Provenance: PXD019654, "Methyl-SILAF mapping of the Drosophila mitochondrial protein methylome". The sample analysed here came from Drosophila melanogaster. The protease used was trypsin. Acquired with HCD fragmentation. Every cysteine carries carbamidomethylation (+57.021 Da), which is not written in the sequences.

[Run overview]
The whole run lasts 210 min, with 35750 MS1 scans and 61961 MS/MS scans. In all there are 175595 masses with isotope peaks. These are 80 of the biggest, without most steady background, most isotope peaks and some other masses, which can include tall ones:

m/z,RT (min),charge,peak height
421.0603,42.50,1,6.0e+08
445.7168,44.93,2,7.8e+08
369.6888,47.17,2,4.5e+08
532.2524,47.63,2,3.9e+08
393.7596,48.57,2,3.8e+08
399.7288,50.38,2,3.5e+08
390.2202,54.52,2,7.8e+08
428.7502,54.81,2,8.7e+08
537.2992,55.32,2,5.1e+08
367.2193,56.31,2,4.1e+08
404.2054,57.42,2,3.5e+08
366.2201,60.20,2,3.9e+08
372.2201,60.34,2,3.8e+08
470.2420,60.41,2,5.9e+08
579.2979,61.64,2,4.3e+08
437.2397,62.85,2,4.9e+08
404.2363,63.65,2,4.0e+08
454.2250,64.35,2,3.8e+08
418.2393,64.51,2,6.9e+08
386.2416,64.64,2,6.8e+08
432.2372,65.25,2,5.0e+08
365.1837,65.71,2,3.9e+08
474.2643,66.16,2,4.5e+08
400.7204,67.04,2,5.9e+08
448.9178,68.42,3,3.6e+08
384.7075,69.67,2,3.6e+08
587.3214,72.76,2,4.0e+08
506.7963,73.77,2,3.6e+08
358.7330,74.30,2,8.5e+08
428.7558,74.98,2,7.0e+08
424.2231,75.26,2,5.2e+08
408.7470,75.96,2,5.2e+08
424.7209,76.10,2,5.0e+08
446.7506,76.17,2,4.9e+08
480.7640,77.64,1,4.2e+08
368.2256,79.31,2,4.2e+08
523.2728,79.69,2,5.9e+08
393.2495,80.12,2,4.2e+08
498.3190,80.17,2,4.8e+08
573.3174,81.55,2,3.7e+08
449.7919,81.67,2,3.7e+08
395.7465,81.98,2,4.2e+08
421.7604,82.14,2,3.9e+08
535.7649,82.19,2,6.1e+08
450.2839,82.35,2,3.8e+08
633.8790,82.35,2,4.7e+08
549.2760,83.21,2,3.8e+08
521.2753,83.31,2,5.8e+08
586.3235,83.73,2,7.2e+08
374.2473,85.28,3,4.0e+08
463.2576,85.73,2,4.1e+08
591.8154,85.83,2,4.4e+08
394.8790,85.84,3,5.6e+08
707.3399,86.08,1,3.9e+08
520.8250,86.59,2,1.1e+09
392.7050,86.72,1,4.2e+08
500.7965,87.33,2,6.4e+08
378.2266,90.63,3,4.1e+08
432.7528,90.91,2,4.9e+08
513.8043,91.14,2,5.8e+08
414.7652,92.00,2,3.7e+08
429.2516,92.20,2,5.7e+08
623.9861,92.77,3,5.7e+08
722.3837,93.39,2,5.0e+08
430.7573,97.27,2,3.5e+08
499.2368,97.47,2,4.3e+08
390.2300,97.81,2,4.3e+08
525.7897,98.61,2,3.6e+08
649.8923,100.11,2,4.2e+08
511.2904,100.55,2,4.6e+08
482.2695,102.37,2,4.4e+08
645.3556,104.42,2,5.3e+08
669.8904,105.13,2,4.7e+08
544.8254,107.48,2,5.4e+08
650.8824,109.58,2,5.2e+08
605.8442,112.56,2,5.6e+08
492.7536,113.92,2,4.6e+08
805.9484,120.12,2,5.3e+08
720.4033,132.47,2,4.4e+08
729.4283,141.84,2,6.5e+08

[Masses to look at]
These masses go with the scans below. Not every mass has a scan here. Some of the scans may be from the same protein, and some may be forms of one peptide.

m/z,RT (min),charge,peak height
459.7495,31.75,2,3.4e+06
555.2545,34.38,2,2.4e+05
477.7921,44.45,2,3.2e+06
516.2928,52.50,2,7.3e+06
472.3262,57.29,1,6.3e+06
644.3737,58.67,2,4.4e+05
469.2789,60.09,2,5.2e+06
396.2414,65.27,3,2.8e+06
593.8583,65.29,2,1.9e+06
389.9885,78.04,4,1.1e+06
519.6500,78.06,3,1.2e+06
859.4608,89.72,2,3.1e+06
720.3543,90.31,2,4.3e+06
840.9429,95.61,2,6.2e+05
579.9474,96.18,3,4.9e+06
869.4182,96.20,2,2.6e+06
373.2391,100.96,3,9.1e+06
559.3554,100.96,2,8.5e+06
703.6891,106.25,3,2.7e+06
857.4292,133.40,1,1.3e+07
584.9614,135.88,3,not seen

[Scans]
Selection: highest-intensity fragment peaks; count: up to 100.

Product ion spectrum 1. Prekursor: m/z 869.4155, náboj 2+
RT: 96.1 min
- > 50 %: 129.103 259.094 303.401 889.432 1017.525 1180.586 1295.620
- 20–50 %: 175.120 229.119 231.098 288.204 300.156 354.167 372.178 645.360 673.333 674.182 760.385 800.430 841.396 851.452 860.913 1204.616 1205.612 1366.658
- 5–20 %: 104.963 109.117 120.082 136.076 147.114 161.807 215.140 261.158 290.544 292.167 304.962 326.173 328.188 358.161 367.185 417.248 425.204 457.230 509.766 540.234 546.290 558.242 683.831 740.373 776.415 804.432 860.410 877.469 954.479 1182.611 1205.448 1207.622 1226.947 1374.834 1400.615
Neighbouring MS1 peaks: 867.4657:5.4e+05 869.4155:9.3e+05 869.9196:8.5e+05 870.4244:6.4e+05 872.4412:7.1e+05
Fragment assignments: 175.120 -> y1 +R | 288.204 -> y2 +L | 417.248 -> y3 +E | 546.290 -> y4 +E | 645.360 -> y5 +V | 760.385 -> y6 +D | 889.432 -> y7 +E | 1017.525 -> y8 +K | 1180.586 -> y9 +Y | 1295.620 -> y10 +D | 1366.658 -> y11 +A | 683.831 -> y11(2+) | 740.373 -> y12(2+) +L | 259.094 -> b2 +EE | 372.178 -> b3 +L | 558.242 -> b5 +AD | 425.204 -> b7(2+) +YK | 354.167 -> b3-H2O | 540.234 -> b5-H2O | 231.098 -> a2 | 860.410 -> precursor-H2O(2+) | 229.119 -> VE internal | 292.167 -> YK internal | 300.156 -> LAD internal | 358.161 -> VEE internal | 136.076 -> immonium Y | 860.913 -> precursor-H2O(2+) 13C
Best candidate: EELADYKEDVEELR
Chance of being right: 99%
Source protein: Mitochondrial proton/calcium exchanger protein (Letm1, P91927)

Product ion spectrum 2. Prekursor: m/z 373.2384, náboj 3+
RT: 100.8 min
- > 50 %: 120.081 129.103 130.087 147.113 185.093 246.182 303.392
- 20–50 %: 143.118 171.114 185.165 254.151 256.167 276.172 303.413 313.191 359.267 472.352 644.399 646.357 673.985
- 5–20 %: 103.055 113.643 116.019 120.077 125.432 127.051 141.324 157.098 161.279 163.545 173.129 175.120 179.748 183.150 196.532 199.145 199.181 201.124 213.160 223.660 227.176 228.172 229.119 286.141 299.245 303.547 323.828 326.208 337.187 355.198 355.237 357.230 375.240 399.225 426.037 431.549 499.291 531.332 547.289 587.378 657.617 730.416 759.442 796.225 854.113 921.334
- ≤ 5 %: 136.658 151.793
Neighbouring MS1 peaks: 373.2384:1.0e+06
Fragment assignments: 147.113 -> y1 +K | 246.182 -> y2 +V | 359.267 -> y3 +L | 472.352 -> y4 +L | 587.378 -> y5 +D | 644.399 -> y6 +G | 276.172 -> b2 +FK | 375.240 -> b3 +V | 531.332 -> b5 +VG | 646.357 -> b6 +D | 759.442 -> b7 +L | 129.103 -> y1-H2O | 130.087 -> y1-NH3 | 228.172 -> y2-H2O | 357.230 -> b3-H2O | 256.167 -> VVG internal | 286.141 -> GDL internal | 399.225 -> GDLL internal | 120.081 -> immonium F
Best candidate: FKVVGDLLVK
Chance of being right: 99%
Source protein: Mitochondrial proton/calcium exchanger protein (Letm1, P91927)

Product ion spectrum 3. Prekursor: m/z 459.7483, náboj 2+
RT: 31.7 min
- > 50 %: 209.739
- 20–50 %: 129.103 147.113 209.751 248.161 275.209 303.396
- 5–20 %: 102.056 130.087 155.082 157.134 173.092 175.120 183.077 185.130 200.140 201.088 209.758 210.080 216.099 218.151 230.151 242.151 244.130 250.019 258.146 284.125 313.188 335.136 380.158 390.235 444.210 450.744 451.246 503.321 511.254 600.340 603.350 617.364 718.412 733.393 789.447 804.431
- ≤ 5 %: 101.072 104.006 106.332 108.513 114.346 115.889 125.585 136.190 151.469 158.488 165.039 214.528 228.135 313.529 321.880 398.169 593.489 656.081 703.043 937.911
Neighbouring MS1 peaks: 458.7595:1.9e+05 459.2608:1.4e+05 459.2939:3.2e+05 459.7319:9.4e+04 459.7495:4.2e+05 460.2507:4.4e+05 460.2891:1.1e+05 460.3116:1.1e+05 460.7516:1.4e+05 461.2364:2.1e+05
Fragment assignments: 147.113 -> y1 +K | 275.209 -> y2 +K | 390.235 -> y3 +D | 503.321 -> y4 +I | 617.364 -> y5 +N | 718.412 -> y6 +T | 789.447 -> y7 +A | 201.088 -> b2 +EA | 129.103 -> y1-H2O | 130.087 -> y1-NH3 | 600.340 -> y5-NH3 | 183.077 -> b2-H2O | 284.125 -> b3-H2O | 398.169 -> b4-H2O | 511.254 -> b5-H2O | 102.056 -> a1 | 173.092 -> a2 | 450.744 -> precursor-H2O(2+) | 444.210 -> TNID internal | 451.246 -> precursor-H2O(2+) 13C
Best candidate: EATNIDKK
Chance of being right: 99%
Source protein: Mitochondrial proton/calcium exchanger protein (Letm1, P91927)

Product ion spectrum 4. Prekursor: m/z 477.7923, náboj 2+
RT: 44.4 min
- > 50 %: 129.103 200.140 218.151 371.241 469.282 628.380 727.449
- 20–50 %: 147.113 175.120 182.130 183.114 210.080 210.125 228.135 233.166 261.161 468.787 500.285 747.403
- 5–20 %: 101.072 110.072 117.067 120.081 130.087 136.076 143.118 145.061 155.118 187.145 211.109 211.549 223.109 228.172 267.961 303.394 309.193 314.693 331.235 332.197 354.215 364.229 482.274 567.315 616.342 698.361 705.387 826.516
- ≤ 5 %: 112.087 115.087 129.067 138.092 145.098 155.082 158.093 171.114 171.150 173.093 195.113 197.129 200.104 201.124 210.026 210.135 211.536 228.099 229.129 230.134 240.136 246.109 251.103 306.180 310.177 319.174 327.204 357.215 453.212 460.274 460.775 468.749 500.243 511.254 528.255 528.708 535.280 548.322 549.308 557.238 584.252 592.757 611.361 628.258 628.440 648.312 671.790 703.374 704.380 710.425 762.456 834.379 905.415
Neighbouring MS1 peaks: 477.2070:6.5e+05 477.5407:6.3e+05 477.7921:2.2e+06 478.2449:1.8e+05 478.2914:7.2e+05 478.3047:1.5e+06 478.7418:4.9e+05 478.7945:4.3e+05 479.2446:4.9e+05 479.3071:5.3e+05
Fragment assignments: 175.120 -> y1 +R | 371.241 -> y3 +PV | 500.285 -> y4 +E | 628.380 -> y5 +K | 314.693 -> y5(2+) | 727.449 -> y6 +V | 364.229 -> y6(2+) | 826.516 -> y7 +V | 228.135 -> b2 +QV | 327.204 -> b3 +V | 158.093 -> y1-NH3 | 354.215 -> y3-NH3 | 482.274 -> y4-H2O | 306.180 -> y5-NH3(2+) | 710.425 -> y6-NH3 | 210.125 -> b2-H2O | 211.109 -> b2-NH3 | 309.193 -> b3-H2O | 310.177 -> b3-NH3 | 567.315 -> b5-NH3 | 332.197 -> b6-H2O(2+) | 762.456 -> b7-H2O | 101.072 -> a1 | 200.140 -> a2 | 468.787 -> precursor-H2O(2+) | 469.282 -> precursor-NH3(2+) | 197.129 -> PV internal | 228.172 -> VK internal | 357.215 -> VKE internal | 112.087 -> immonium R-NH3
Best candidate: QVVKEPVR
Chance of being right: 99%
Source protein: Mitochondrial proton/calcium exchanger protein (Letm1, P91927)

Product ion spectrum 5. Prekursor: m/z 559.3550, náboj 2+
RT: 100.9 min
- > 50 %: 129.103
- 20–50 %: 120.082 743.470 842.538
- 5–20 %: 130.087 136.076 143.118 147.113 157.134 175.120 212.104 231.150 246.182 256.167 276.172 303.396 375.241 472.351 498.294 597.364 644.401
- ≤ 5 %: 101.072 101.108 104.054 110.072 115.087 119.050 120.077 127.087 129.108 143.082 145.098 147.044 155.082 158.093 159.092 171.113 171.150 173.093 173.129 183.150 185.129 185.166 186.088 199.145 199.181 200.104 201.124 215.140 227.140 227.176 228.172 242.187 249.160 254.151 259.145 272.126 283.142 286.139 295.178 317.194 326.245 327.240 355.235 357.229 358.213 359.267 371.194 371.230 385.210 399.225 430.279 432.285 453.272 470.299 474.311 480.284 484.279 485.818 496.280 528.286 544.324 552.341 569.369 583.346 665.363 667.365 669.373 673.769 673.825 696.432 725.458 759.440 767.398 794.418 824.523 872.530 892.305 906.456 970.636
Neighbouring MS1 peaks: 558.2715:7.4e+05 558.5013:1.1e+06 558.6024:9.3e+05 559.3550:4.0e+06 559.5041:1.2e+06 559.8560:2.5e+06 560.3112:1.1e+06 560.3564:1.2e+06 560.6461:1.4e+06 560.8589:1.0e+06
The same neutral mass as scan 2, in a different charge state and at about the same time. The peaks in common include that scan's b2, b3, b7, y1, y2, y3, y4 and y6.
Fragment assignments: 147.113 -> y1 +K | 246.182 -> y2 +V | 359.267 -> y3 +L | 472.351 -> y4 +L | 644.401 -> y6 +GD | 743.470 -> y7 +V | 842.538 -> y8 +V | 970.636 -> y9 +K | 485.818 -> y9(2+) | 276.172 -> b2 +FK | 375.241 -> b3 +V | 474.311 -> b4 +V | 759.440 -> b7 +GDL | 872.530 -> b8 +L | 129.103 -> y1-H2O | 130.087 -> y1-NH3 | 228.172 -> y2-H2O | 569.369 -> y5-H2O | 725.458 -> y7-H2O | 824.523 -> y8-H2O | 259.145 -> b2-NH3 | 357.229 -> b3-H2O | 358.213 -> b3-NH3 | 256.167 -> VVG internal | 272.126 -> VGD internal | 286.139 -> GDL internal | 326.245 -> LLV internal | 327.240 -> KVV internal | 371.194 -> VVGD internal | 385.210 -> VGDL internal | 399.225 -> GDLL internal | 101.108 -> immonium K | 120.082 -> immonium F
Best candidate: FKVVGDLLVK
Chance of being right: 99%
Source protein: Mitochondrial proton/calcium exchanger protein (Letm1, P91927)

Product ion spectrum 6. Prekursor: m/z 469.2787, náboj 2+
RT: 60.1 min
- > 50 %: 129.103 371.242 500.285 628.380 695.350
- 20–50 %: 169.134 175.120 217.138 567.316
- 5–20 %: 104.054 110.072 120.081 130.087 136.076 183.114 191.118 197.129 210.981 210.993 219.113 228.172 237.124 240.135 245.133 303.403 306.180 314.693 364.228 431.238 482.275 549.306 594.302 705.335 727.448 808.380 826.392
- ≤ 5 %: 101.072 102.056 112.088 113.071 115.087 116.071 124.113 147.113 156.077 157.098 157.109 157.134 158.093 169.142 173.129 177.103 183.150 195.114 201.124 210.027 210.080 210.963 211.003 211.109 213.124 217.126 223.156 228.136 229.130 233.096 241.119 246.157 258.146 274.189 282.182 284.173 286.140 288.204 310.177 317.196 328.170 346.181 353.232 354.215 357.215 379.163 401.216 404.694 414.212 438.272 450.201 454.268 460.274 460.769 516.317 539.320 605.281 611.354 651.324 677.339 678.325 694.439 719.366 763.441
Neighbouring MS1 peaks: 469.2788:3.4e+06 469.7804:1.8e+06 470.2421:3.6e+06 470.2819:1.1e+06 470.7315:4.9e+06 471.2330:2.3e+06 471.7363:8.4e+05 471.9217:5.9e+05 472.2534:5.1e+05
Against scan 4, this peptide measures about 17.03 Da lighter. The peaks in common include scan 4's y1, y3, y4, y5, y5(2+), y6 and y6(2+). Shifted by that mass: scan 4's b2 to 211.109, b3 to 310.177.
Fragment assignments: 175.120 -> y1 +R | 274.189 -> y2 +V | 371.242 -> y3 +P | 500.285 -> y4 +E | 628.380 -> y5 +K | 314.693 -> y5(2+) | 727.448 -> y6 +V | 364.228 -> y6(2+) | 211.109 -> b2 +(pyro)-QV | 310.177 -> b3 +V | 438.272 -> b4 +K | 567.316 -> b5 +E | 763.441 -> b7 +PV | 157.109 -> y1-H2O | 158.093 -> y1-NH3 | 353.232 -> y3-H2O | 354.215 -> y3-NH3 | 482.275 -> y4-H2O | 611.354 -> y5-NH3 | 306.180 -> y5-NH3(2+) | 549.306 -> b5-H2O | 183.114 -> a2 | 282.182 -> a3 | 539.320 -> a5 | 460.274 -> precursor-H2O(2+) | 460.769 -> precursor-NH3(2+) | 169.134 -> PV-CO internal | 197.129 -> PV internal | 228.172 -> VK internal | 240.135 -> KE-H2O internal | 258.146 -> KE internal | 357.215 -> VKE internal | 454.268 -> VKEP internal | 101.072 -> immonium Q | 102.056 -> immonium E | 112.088 -> immonium R-NH3
Best candidate: (pyro)-QVVKEPVR
Chance of being right: 99%
Source protein: Mitochondrial proton/calcium exchanger protein (Letm1, P91927)
Likely also present: LMTYNAAR/2 at m/z 470.24, with 245.133 -> b2 | 246.157 -> y2 | 317.196 -> y3 | 346.181 -> b3 | 431.238 -> y4 | 594.302 -> y5 | 695.350 -> y6 | 826.392 -> y7

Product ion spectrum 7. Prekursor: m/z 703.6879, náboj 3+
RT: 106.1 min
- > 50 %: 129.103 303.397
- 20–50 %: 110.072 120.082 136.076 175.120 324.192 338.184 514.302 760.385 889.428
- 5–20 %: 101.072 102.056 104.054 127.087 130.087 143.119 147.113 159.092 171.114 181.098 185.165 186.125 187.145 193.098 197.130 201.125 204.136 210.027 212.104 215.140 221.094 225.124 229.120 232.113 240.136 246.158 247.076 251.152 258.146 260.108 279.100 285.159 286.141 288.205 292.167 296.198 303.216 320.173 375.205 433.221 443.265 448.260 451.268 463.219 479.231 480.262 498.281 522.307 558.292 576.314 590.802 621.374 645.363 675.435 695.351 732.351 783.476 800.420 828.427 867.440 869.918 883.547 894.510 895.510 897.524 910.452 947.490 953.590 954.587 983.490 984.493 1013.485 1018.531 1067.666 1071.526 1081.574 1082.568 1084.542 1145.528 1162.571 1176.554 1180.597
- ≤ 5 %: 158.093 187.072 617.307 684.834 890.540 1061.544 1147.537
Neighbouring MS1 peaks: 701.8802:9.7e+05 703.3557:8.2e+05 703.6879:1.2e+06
Fragment assignments: 175.120 -> y1 +R | 288.205 -> y2 +L | 645.363 -> y5 +VEE | 760.385 -> y6 +D | 889.428 -> y7 +E | 1180.597 -> y9 +YK | 590.802 -> y9(2+) | 732.351 -> b12(2+) | 158.093 -> y1-NH3 | 1162.571 -> y9-H2O | 225.124 -> b2-H2O | 910.452 -> b8-H2O | 102.056 -> a1 | 215.140 -> a2 | 136.076 -> immonium Y
Best candidate: ELKEELADYKEDVEELR at M+1
Chance of being right: 90%
Source protein: Mitochondrial proton/calcium exchanger protein (Letm1, P91927)

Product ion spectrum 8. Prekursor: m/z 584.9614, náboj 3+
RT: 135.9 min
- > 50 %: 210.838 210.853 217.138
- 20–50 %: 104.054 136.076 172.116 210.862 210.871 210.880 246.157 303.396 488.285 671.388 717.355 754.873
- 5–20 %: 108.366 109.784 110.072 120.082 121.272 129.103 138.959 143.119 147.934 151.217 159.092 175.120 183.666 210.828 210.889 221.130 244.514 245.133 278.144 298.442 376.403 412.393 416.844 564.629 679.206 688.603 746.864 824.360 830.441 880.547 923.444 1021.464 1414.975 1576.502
Fragment assignments: 175.120 -> y1 +R | 246.157 -> y2 +A | 488.285 -> y4 +LE | 717.355 -> y6 +ND | 830.441 -> y7 +L | 754.873 -> y13(2+) | 245.133 -> b2 +MI | 824.360 -> b7 | 217.138 -> a2 | 104.054 -> immonium M
Best candidate: MISQLDNVLNDLEAR, carrying a sodium ion in place of a proton (+21.982 Da) at an undetermined site
Chance of being right: 90%
Source protein: Mitochondrial proton/calcium exchanger protein (Letm1, P91927)

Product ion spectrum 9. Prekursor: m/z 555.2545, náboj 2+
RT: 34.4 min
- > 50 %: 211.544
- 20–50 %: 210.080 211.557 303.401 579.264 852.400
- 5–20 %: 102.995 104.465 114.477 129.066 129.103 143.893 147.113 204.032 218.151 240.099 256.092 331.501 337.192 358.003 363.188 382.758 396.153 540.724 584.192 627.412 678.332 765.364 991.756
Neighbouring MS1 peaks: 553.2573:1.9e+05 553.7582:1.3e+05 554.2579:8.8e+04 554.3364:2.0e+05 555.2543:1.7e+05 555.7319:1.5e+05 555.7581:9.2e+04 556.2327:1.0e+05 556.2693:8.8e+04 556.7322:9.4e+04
Fragment assignments: 147.113 -> y1 +K | 363.188 -> y3 +TD | 579.264 -> y5 +SE | 678.332 -> y6 +V | 765.364 -> y7 +S | 852.400 -> y8 +S | 129.103 -> y1-H2O | 240.099 -> b2-H2O
Best candidate: EQSSVSETDK
Chance of being right: 99%
Source protein: Mitochondrial proton/calcium exchanger protein (Letm1, P91927)

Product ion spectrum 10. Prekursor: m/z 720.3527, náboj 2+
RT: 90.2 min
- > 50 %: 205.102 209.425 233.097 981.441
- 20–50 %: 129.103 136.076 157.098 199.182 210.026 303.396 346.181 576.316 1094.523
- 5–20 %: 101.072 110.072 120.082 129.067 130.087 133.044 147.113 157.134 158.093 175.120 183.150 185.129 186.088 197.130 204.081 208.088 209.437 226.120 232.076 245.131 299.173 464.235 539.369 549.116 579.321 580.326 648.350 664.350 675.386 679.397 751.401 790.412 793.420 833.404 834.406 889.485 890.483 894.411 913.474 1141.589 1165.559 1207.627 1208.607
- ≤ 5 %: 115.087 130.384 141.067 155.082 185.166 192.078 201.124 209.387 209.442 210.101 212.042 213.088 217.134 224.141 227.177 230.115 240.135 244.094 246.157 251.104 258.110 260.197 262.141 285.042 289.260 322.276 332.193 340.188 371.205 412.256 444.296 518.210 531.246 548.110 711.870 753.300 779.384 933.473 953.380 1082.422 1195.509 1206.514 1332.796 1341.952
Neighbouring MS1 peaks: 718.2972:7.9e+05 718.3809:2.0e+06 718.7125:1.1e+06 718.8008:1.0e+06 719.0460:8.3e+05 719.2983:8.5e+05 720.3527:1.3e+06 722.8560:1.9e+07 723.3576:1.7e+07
Fragment assignments: 147.113 -> y1 +K | 262.141 -> y2 +D | 464.235 -> y4 +TT | 664.350 -> y6 +SI | 779.384 -> y7 +D | 894.411 -> y8 +D | 981.441 -> y9 +S | 1094.523 -> y10 +I | 1207.627 -> y11 +L | 233.097 -> b2 +TM | 346.181 -> b3 +L | 129.103 -> y1-H2O | 130.087 -> y1-NH3 | 205.102 -> a2
Best candidate: TMLISDDSITTDK
Chance of being right: 99%
Source protein: Mitochondrial proton/calcium exchanger protein (Letm1, P91927)

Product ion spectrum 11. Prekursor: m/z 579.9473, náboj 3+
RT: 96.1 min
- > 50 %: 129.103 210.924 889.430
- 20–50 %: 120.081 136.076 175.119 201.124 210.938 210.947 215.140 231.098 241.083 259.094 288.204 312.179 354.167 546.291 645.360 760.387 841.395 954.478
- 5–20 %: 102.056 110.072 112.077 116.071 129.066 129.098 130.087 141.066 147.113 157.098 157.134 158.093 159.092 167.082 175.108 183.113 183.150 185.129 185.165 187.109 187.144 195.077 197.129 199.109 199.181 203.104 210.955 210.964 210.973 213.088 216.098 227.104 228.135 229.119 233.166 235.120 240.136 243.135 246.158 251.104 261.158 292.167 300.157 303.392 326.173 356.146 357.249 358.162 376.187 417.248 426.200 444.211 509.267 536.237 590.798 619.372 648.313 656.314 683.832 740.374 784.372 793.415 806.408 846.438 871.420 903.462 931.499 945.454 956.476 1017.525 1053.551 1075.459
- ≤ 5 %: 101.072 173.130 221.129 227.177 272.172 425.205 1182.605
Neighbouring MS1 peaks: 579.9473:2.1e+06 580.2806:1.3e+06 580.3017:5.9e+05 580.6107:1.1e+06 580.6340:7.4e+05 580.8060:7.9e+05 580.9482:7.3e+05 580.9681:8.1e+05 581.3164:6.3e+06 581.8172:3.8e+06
Same neutral mass as scan 1, at another charge and at about the same time. Shared peaks include scan 1's y3, y4, y5, y6, y7, y8, y11(2+) and y12(2+).
Fragment assignments: 175.119 -> y1 +R | 288.204 -> y2 +L | 417.248 -> y3 +E | 546.291 -> y4 +E | 645.360 -> y5 +V | 760.387 -> y6 +D | 889.430 -> y7 +E | 1017.525 -> y8 +K | 509.267 -> y8(2+) | 590.798 -> y9(2+) +Y | 648.313 -> y10(2+) +D | 683.832 -> y11(2+) +A | 740.374 -> y12(2+) +L | 259.094 -> b2 +EE | 425.205 -> b7(2+) | 158.093 -> y1-NH3 | 871.420 -> y7-H2O | 241.083 -> b2-H2O | 354.167 -> b3-H2O | 1075.459 -> b9-H2O | 102.056 -> a1 | 231.098 -> a2 | 300.157 -> LAD internal | 358.162 -> VEE internal | 536.237 -> DYKE internal | 136.076 -> immonium Y
Best candidate: EELADYKEDVEELR
Chance of being right: 99%
Source protein: Mitochondrial proton/calcium exchanger protein (Letm1, P91927)

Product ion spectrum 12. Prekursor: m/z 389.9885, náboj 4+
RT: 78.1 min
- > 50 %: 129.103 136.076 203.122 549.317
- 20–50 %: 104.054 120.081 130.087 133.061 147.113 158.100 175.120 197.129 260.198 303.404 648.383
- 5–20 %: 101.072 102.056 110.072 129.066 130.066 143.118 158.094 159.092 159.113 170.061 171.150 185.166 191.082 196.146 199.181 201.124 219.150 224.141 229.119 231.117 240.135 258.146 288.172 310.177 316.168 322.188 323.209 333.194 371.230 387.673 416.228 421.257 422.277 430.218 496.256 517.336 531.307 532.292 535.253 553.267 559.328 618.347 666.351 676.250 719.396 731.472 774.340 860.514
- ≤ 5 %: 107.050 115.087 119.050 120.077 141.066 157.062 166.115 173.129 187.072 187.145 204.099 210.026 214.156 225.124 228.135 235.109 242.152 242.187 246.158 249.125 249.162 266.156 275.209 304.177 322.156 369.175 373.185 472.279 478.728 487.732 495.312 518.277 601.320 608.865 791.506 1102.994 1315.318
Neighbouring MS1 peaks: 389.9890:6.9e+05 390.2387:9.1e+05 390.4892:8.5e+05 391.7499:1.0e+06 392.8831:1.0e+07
Fragment assignments: 147.113 -> y1 +K | 260.198 -> y2 +L | 517.336 -> y4 +KE | 731.472 -> y6 +TI | 860.514 -> y7 +E | 559.328 -> y9(2+) +EK | 608.865 -> y10(2+) +V | 242.152 -> b2 +QL | 129.103 -> y1-H2O | 130.087 -> y1-NH3 | 242.187 -> y2-H2O | 371.230 -> y3-H2O | 224.141 -> b2-H2O | 225.124 -> b2-NH3 | 323.209 -> b3-H2O | 422.277 -> b4-H2O | 101.072 -> a1 | 214.156 -> a2 | 102.056 -> immonium E
Best candidate: QLVVEKETIKELK
Chance of being right: 99%
Source protein: Mitochondrial proton/calcium exchanger protein (Letm1, P91927)

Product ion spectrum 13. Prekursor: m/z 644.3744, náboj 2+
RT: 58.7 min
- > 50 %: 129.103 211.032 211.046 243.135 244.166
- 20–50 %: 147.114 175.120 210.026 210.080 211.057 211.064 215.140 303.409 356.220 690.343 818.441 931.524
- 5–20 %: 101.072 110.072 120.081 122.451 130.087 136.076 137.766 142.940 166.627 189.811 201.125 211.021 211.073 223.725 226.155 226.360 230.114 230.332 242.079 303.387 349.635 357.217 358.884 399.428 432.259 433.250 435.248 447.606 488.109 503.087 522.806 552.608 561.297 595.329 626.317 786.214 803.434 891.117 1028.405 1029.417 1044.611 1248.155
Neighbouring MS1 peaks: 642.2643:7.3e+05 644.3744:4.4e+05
Fragment assignments: 147.114 -> y1 +K | 432.259 -> y3 +ER | 561.297 -> y4 +E | 690.343 -> y5 +E | 818.441 -> y6 +K | 931.524 -> y7 +I | 1044.611 -> y8 +I | 522.806 -> y8(2+) | 243.135 -> b2 +IE | 356.220 -> b3 +I | 129.103 -> y1-H2O | 130.087 -> y1-NH3 | 215.140 -> a2
Best candidate: IEIIKEEERK at M+1
Chance of being right: 99%
Source protein: Mitochondrial proton/calcium exchanger protein (Letm1, P91927)

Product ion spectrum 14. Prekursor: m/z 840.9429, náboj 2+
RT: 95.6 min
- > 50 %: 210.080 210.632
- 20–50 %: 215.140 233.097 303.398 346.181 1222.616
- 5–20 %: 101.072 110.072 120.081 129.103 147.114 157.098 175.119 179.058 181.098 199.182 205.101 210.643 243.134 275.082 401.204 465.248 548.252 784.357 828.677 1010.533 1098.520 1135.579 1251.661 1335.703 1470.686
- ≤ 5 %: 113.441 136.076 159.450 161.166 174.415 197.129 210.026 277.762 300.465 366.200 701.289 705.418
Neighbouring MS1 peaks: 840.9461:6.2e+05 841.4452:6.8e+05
Against scan 10, this peptide measures about 241.18 Da heavier. Recurring here: that scan's b2, b3 and y1. Shifted by that mass: that scan's y4 to 705.418 (y6 here), y8 to 1135.579 (y10 here), y9 to 1222.616 (y11 here), y10 to 1335.703 (y12 here).
Fragment assignments: 147.114 -> y1 +K | 705.418 -> y6 | 1135.579 -> y10 | 1222.616 -> y11 +S | 1335.703 -> y12 +I | 233.097 -> b2 +TM | 346.181 -> b3 +L | 129.103 -> y1-H2O | 205.101 -> a2
Best candidate: TMLISDDSITTDKLK
Chance of being right: 90%
Source protein: Mitochondrial proton/calcium exchanger protein (Letm1, P91927)

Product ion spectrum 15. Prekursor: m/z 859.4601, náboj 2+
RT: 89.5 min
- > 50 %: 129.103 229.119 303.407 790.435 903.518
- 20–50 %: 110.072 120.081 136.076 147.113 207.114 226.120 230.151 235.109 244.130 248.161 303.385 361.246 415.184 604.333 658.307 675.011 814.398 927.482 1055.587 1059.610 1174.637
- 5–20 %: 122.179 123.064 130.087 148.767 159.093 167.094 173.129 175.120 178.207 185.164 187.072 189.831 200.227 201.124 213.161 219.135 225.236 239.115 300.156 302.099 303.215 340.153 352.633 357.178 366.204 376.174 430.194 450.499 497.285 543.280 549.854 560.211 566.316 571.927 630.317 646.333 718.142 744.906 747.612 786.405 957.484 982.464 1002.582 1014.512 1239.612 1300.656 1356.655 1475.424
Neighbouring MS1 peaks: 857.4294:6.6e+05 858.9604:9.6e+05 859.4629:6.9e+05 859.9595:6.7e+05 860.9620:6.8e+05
Fragment assignments: 147.113 -> y1 +K | 248.161 -> y2 +T | 361.246 -> y3 +I | 604.333 -> y5 +NE | 790.435 -> y7 +SV | 903.518 -> y8 +I | 1002.582 -> y9 +V | 1059.610 -> y10 +G | 1174.637 -> y11 +D | 744.906 -> y14(2+) +ADK | 229.119 -> b2 +LD | 300.156 -> b3 +A | 415.184 -> b4 +D | 543.280 -> b5 +K | 658.307 -> b6 +D | 814.398 -> b8 +GV | 927.482 -> b9 +I | 1014.512 -> b10 +S | 129.103 -> y1-H2O | 130.087 -> y1-NH3 | 230.151 -> y2-H2O | 201.124 -> a2 | 786.405 -> a8 | 185.164 -> VI-CO internal | 187.072 -> DA internal | 213.161 -> VI internal | 244.130 -> DK internal | 302.099 -> DAD internal | 357.178 -> NEI internal | 430.194 -> DADK internal
Best candidate: LDADKDGVISVNEITK at M+1
Chance of being right: 99%
Source protein: Mitochondrial proton/calcium exchanger protein (Letm1, P91927)

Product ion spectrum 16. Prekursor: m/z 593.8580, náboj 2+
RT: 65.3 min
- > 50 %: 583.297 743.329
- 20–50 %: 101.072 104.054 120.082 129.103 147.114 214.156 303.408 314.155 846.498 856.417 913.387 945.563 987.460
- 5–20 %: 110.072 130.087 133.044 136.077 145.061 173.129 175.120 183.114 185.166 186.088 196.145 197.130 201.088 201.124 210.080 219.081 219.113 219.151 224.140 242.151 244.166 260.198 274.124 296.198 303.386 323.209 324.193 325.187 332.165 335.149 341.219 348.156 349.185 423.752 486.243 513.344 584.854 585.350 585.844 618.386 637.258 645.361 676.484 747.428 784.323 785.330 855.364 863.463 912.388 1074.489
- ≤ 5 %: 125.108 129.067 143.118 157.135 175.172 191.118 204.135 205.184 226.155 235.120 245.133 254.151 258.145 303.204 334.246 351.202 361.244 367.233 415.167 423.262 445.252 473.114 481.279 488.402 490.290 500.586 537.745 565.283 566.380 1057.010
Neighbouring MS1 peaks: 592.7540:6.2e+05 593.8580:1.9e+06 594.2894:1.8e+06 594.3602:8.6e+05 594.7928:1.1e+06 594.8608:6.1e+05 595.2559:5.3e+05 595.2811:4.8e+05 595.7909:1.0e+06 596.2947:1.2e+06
Against scan 12, the neutral mass is about 370.22 Da lighter. Shared peaks include scan 12's b2, y1 and y2. Moved by the same mass, divided by the ion's charge: scan 12's y6 to 361.244 (y3 here), y7 to 490.290 (y4 here), y10(2+) to 423.752 (y7(2+) here).
Fragment assignments: 147.114 -> y1 +K | 260.198 -> y2 +I | 361.244 -> y3 +T | 490.290 -> y4 +E | 618.386 -> y5 +K | 747.428 -> y6 +E | 846.498 -> y7 +V | 423.752 -> y7(2+) | 945.563 -> y8 +V | 242.151 -> b2 +QL | 341.219 -> b3 +V | 129.103 -> y1-H2O | 130.087 -> y1-NH3 | 224.140 -> b2-H2O | 323.209 -> b3-H2O | 324.193 -> b3-NH3 | 423.262 -> b4-NH3 | 101.072 -> a1 | 214.156 -> a2 | 584.854 -> precursor-H2O(2+) | 585.350 -> precursor-NH3(2+)
Best candidate: QLVVEKETIK
Chance of being right: 99%
Source protein: Mitochondrial proton/calcium exchanger protein (Letm1, P91927)
Likely also present: LSMLCPHSSR/2 at m/z 594.29, with 175.120 -> y1 | 201.124 -> b2 | 332.165 -> b3 | 349.185 -> y3 | 445.252 -> b4 | 486.243 -> y4 | 583.297 -> y5 | 743.329 -> y6 | 856.417 -> y7 | 987.460 -> y8 | 1074.489 -> y9

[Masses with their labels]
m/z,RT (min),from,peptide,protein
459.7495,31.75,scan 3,EATNIDKK,Letm1
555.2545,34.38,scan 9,EQSSVSETDK,Letm1
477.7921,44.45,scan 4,QVVKEPVR,Letm1
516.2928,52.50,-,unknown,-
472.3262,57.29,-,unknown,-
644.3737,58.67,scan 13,IEIIKEEERK at M+1,Letm1
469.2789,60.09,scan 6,(pyro)-QVVKEPVR,Letm1
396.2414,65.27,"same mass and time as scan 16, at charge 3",QLVVEKETIK,Letm1
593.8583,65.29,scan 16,QLVVEKETIK,Letm1
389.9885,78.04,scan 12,QLVVEKETIKELK,Letm1
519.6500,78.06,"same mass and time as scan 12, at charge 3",QLVVEKETIKELK,Letm1
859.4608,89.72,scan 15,LDADKDGVISVNEITK at M+1,Letm1
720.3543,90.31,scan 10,TMLISDDSITTDK,Letm1
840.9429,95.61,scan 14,TMLISDDSITTDKLK,Letm1
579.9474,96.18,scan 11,EELADYKEDVEELR,Letm1
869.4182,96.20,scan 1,EELADYKEDVEELR,Letm1
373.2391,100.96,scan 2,FKVVGDLLVK,Letm1
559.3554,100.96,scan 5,FKVVGDLLVK,Letm1
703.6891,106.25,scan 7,ELKEELADYKEDVEELR at M+1,Letm1
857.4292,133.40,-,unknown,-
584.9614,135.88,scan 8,MISQLDNVLNDLEAR with a sodium ion in place of a proton (+21.982 Da); the site is not settled,Letm1

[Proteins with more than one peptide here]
- Scans 1, 2, 3, 4, 5, 6, 7, 8, 9, 10, 11, 12, 13, 14, 15 and 16: 13 peptides of Mitochondrial proton/calcium exchanger protein (Letm1, P91927). These scans cover residues 448-462, 493-502, 546-555, 577-603, 607-614, 629-643, 689-714 and 722-729 of its 1013 residues.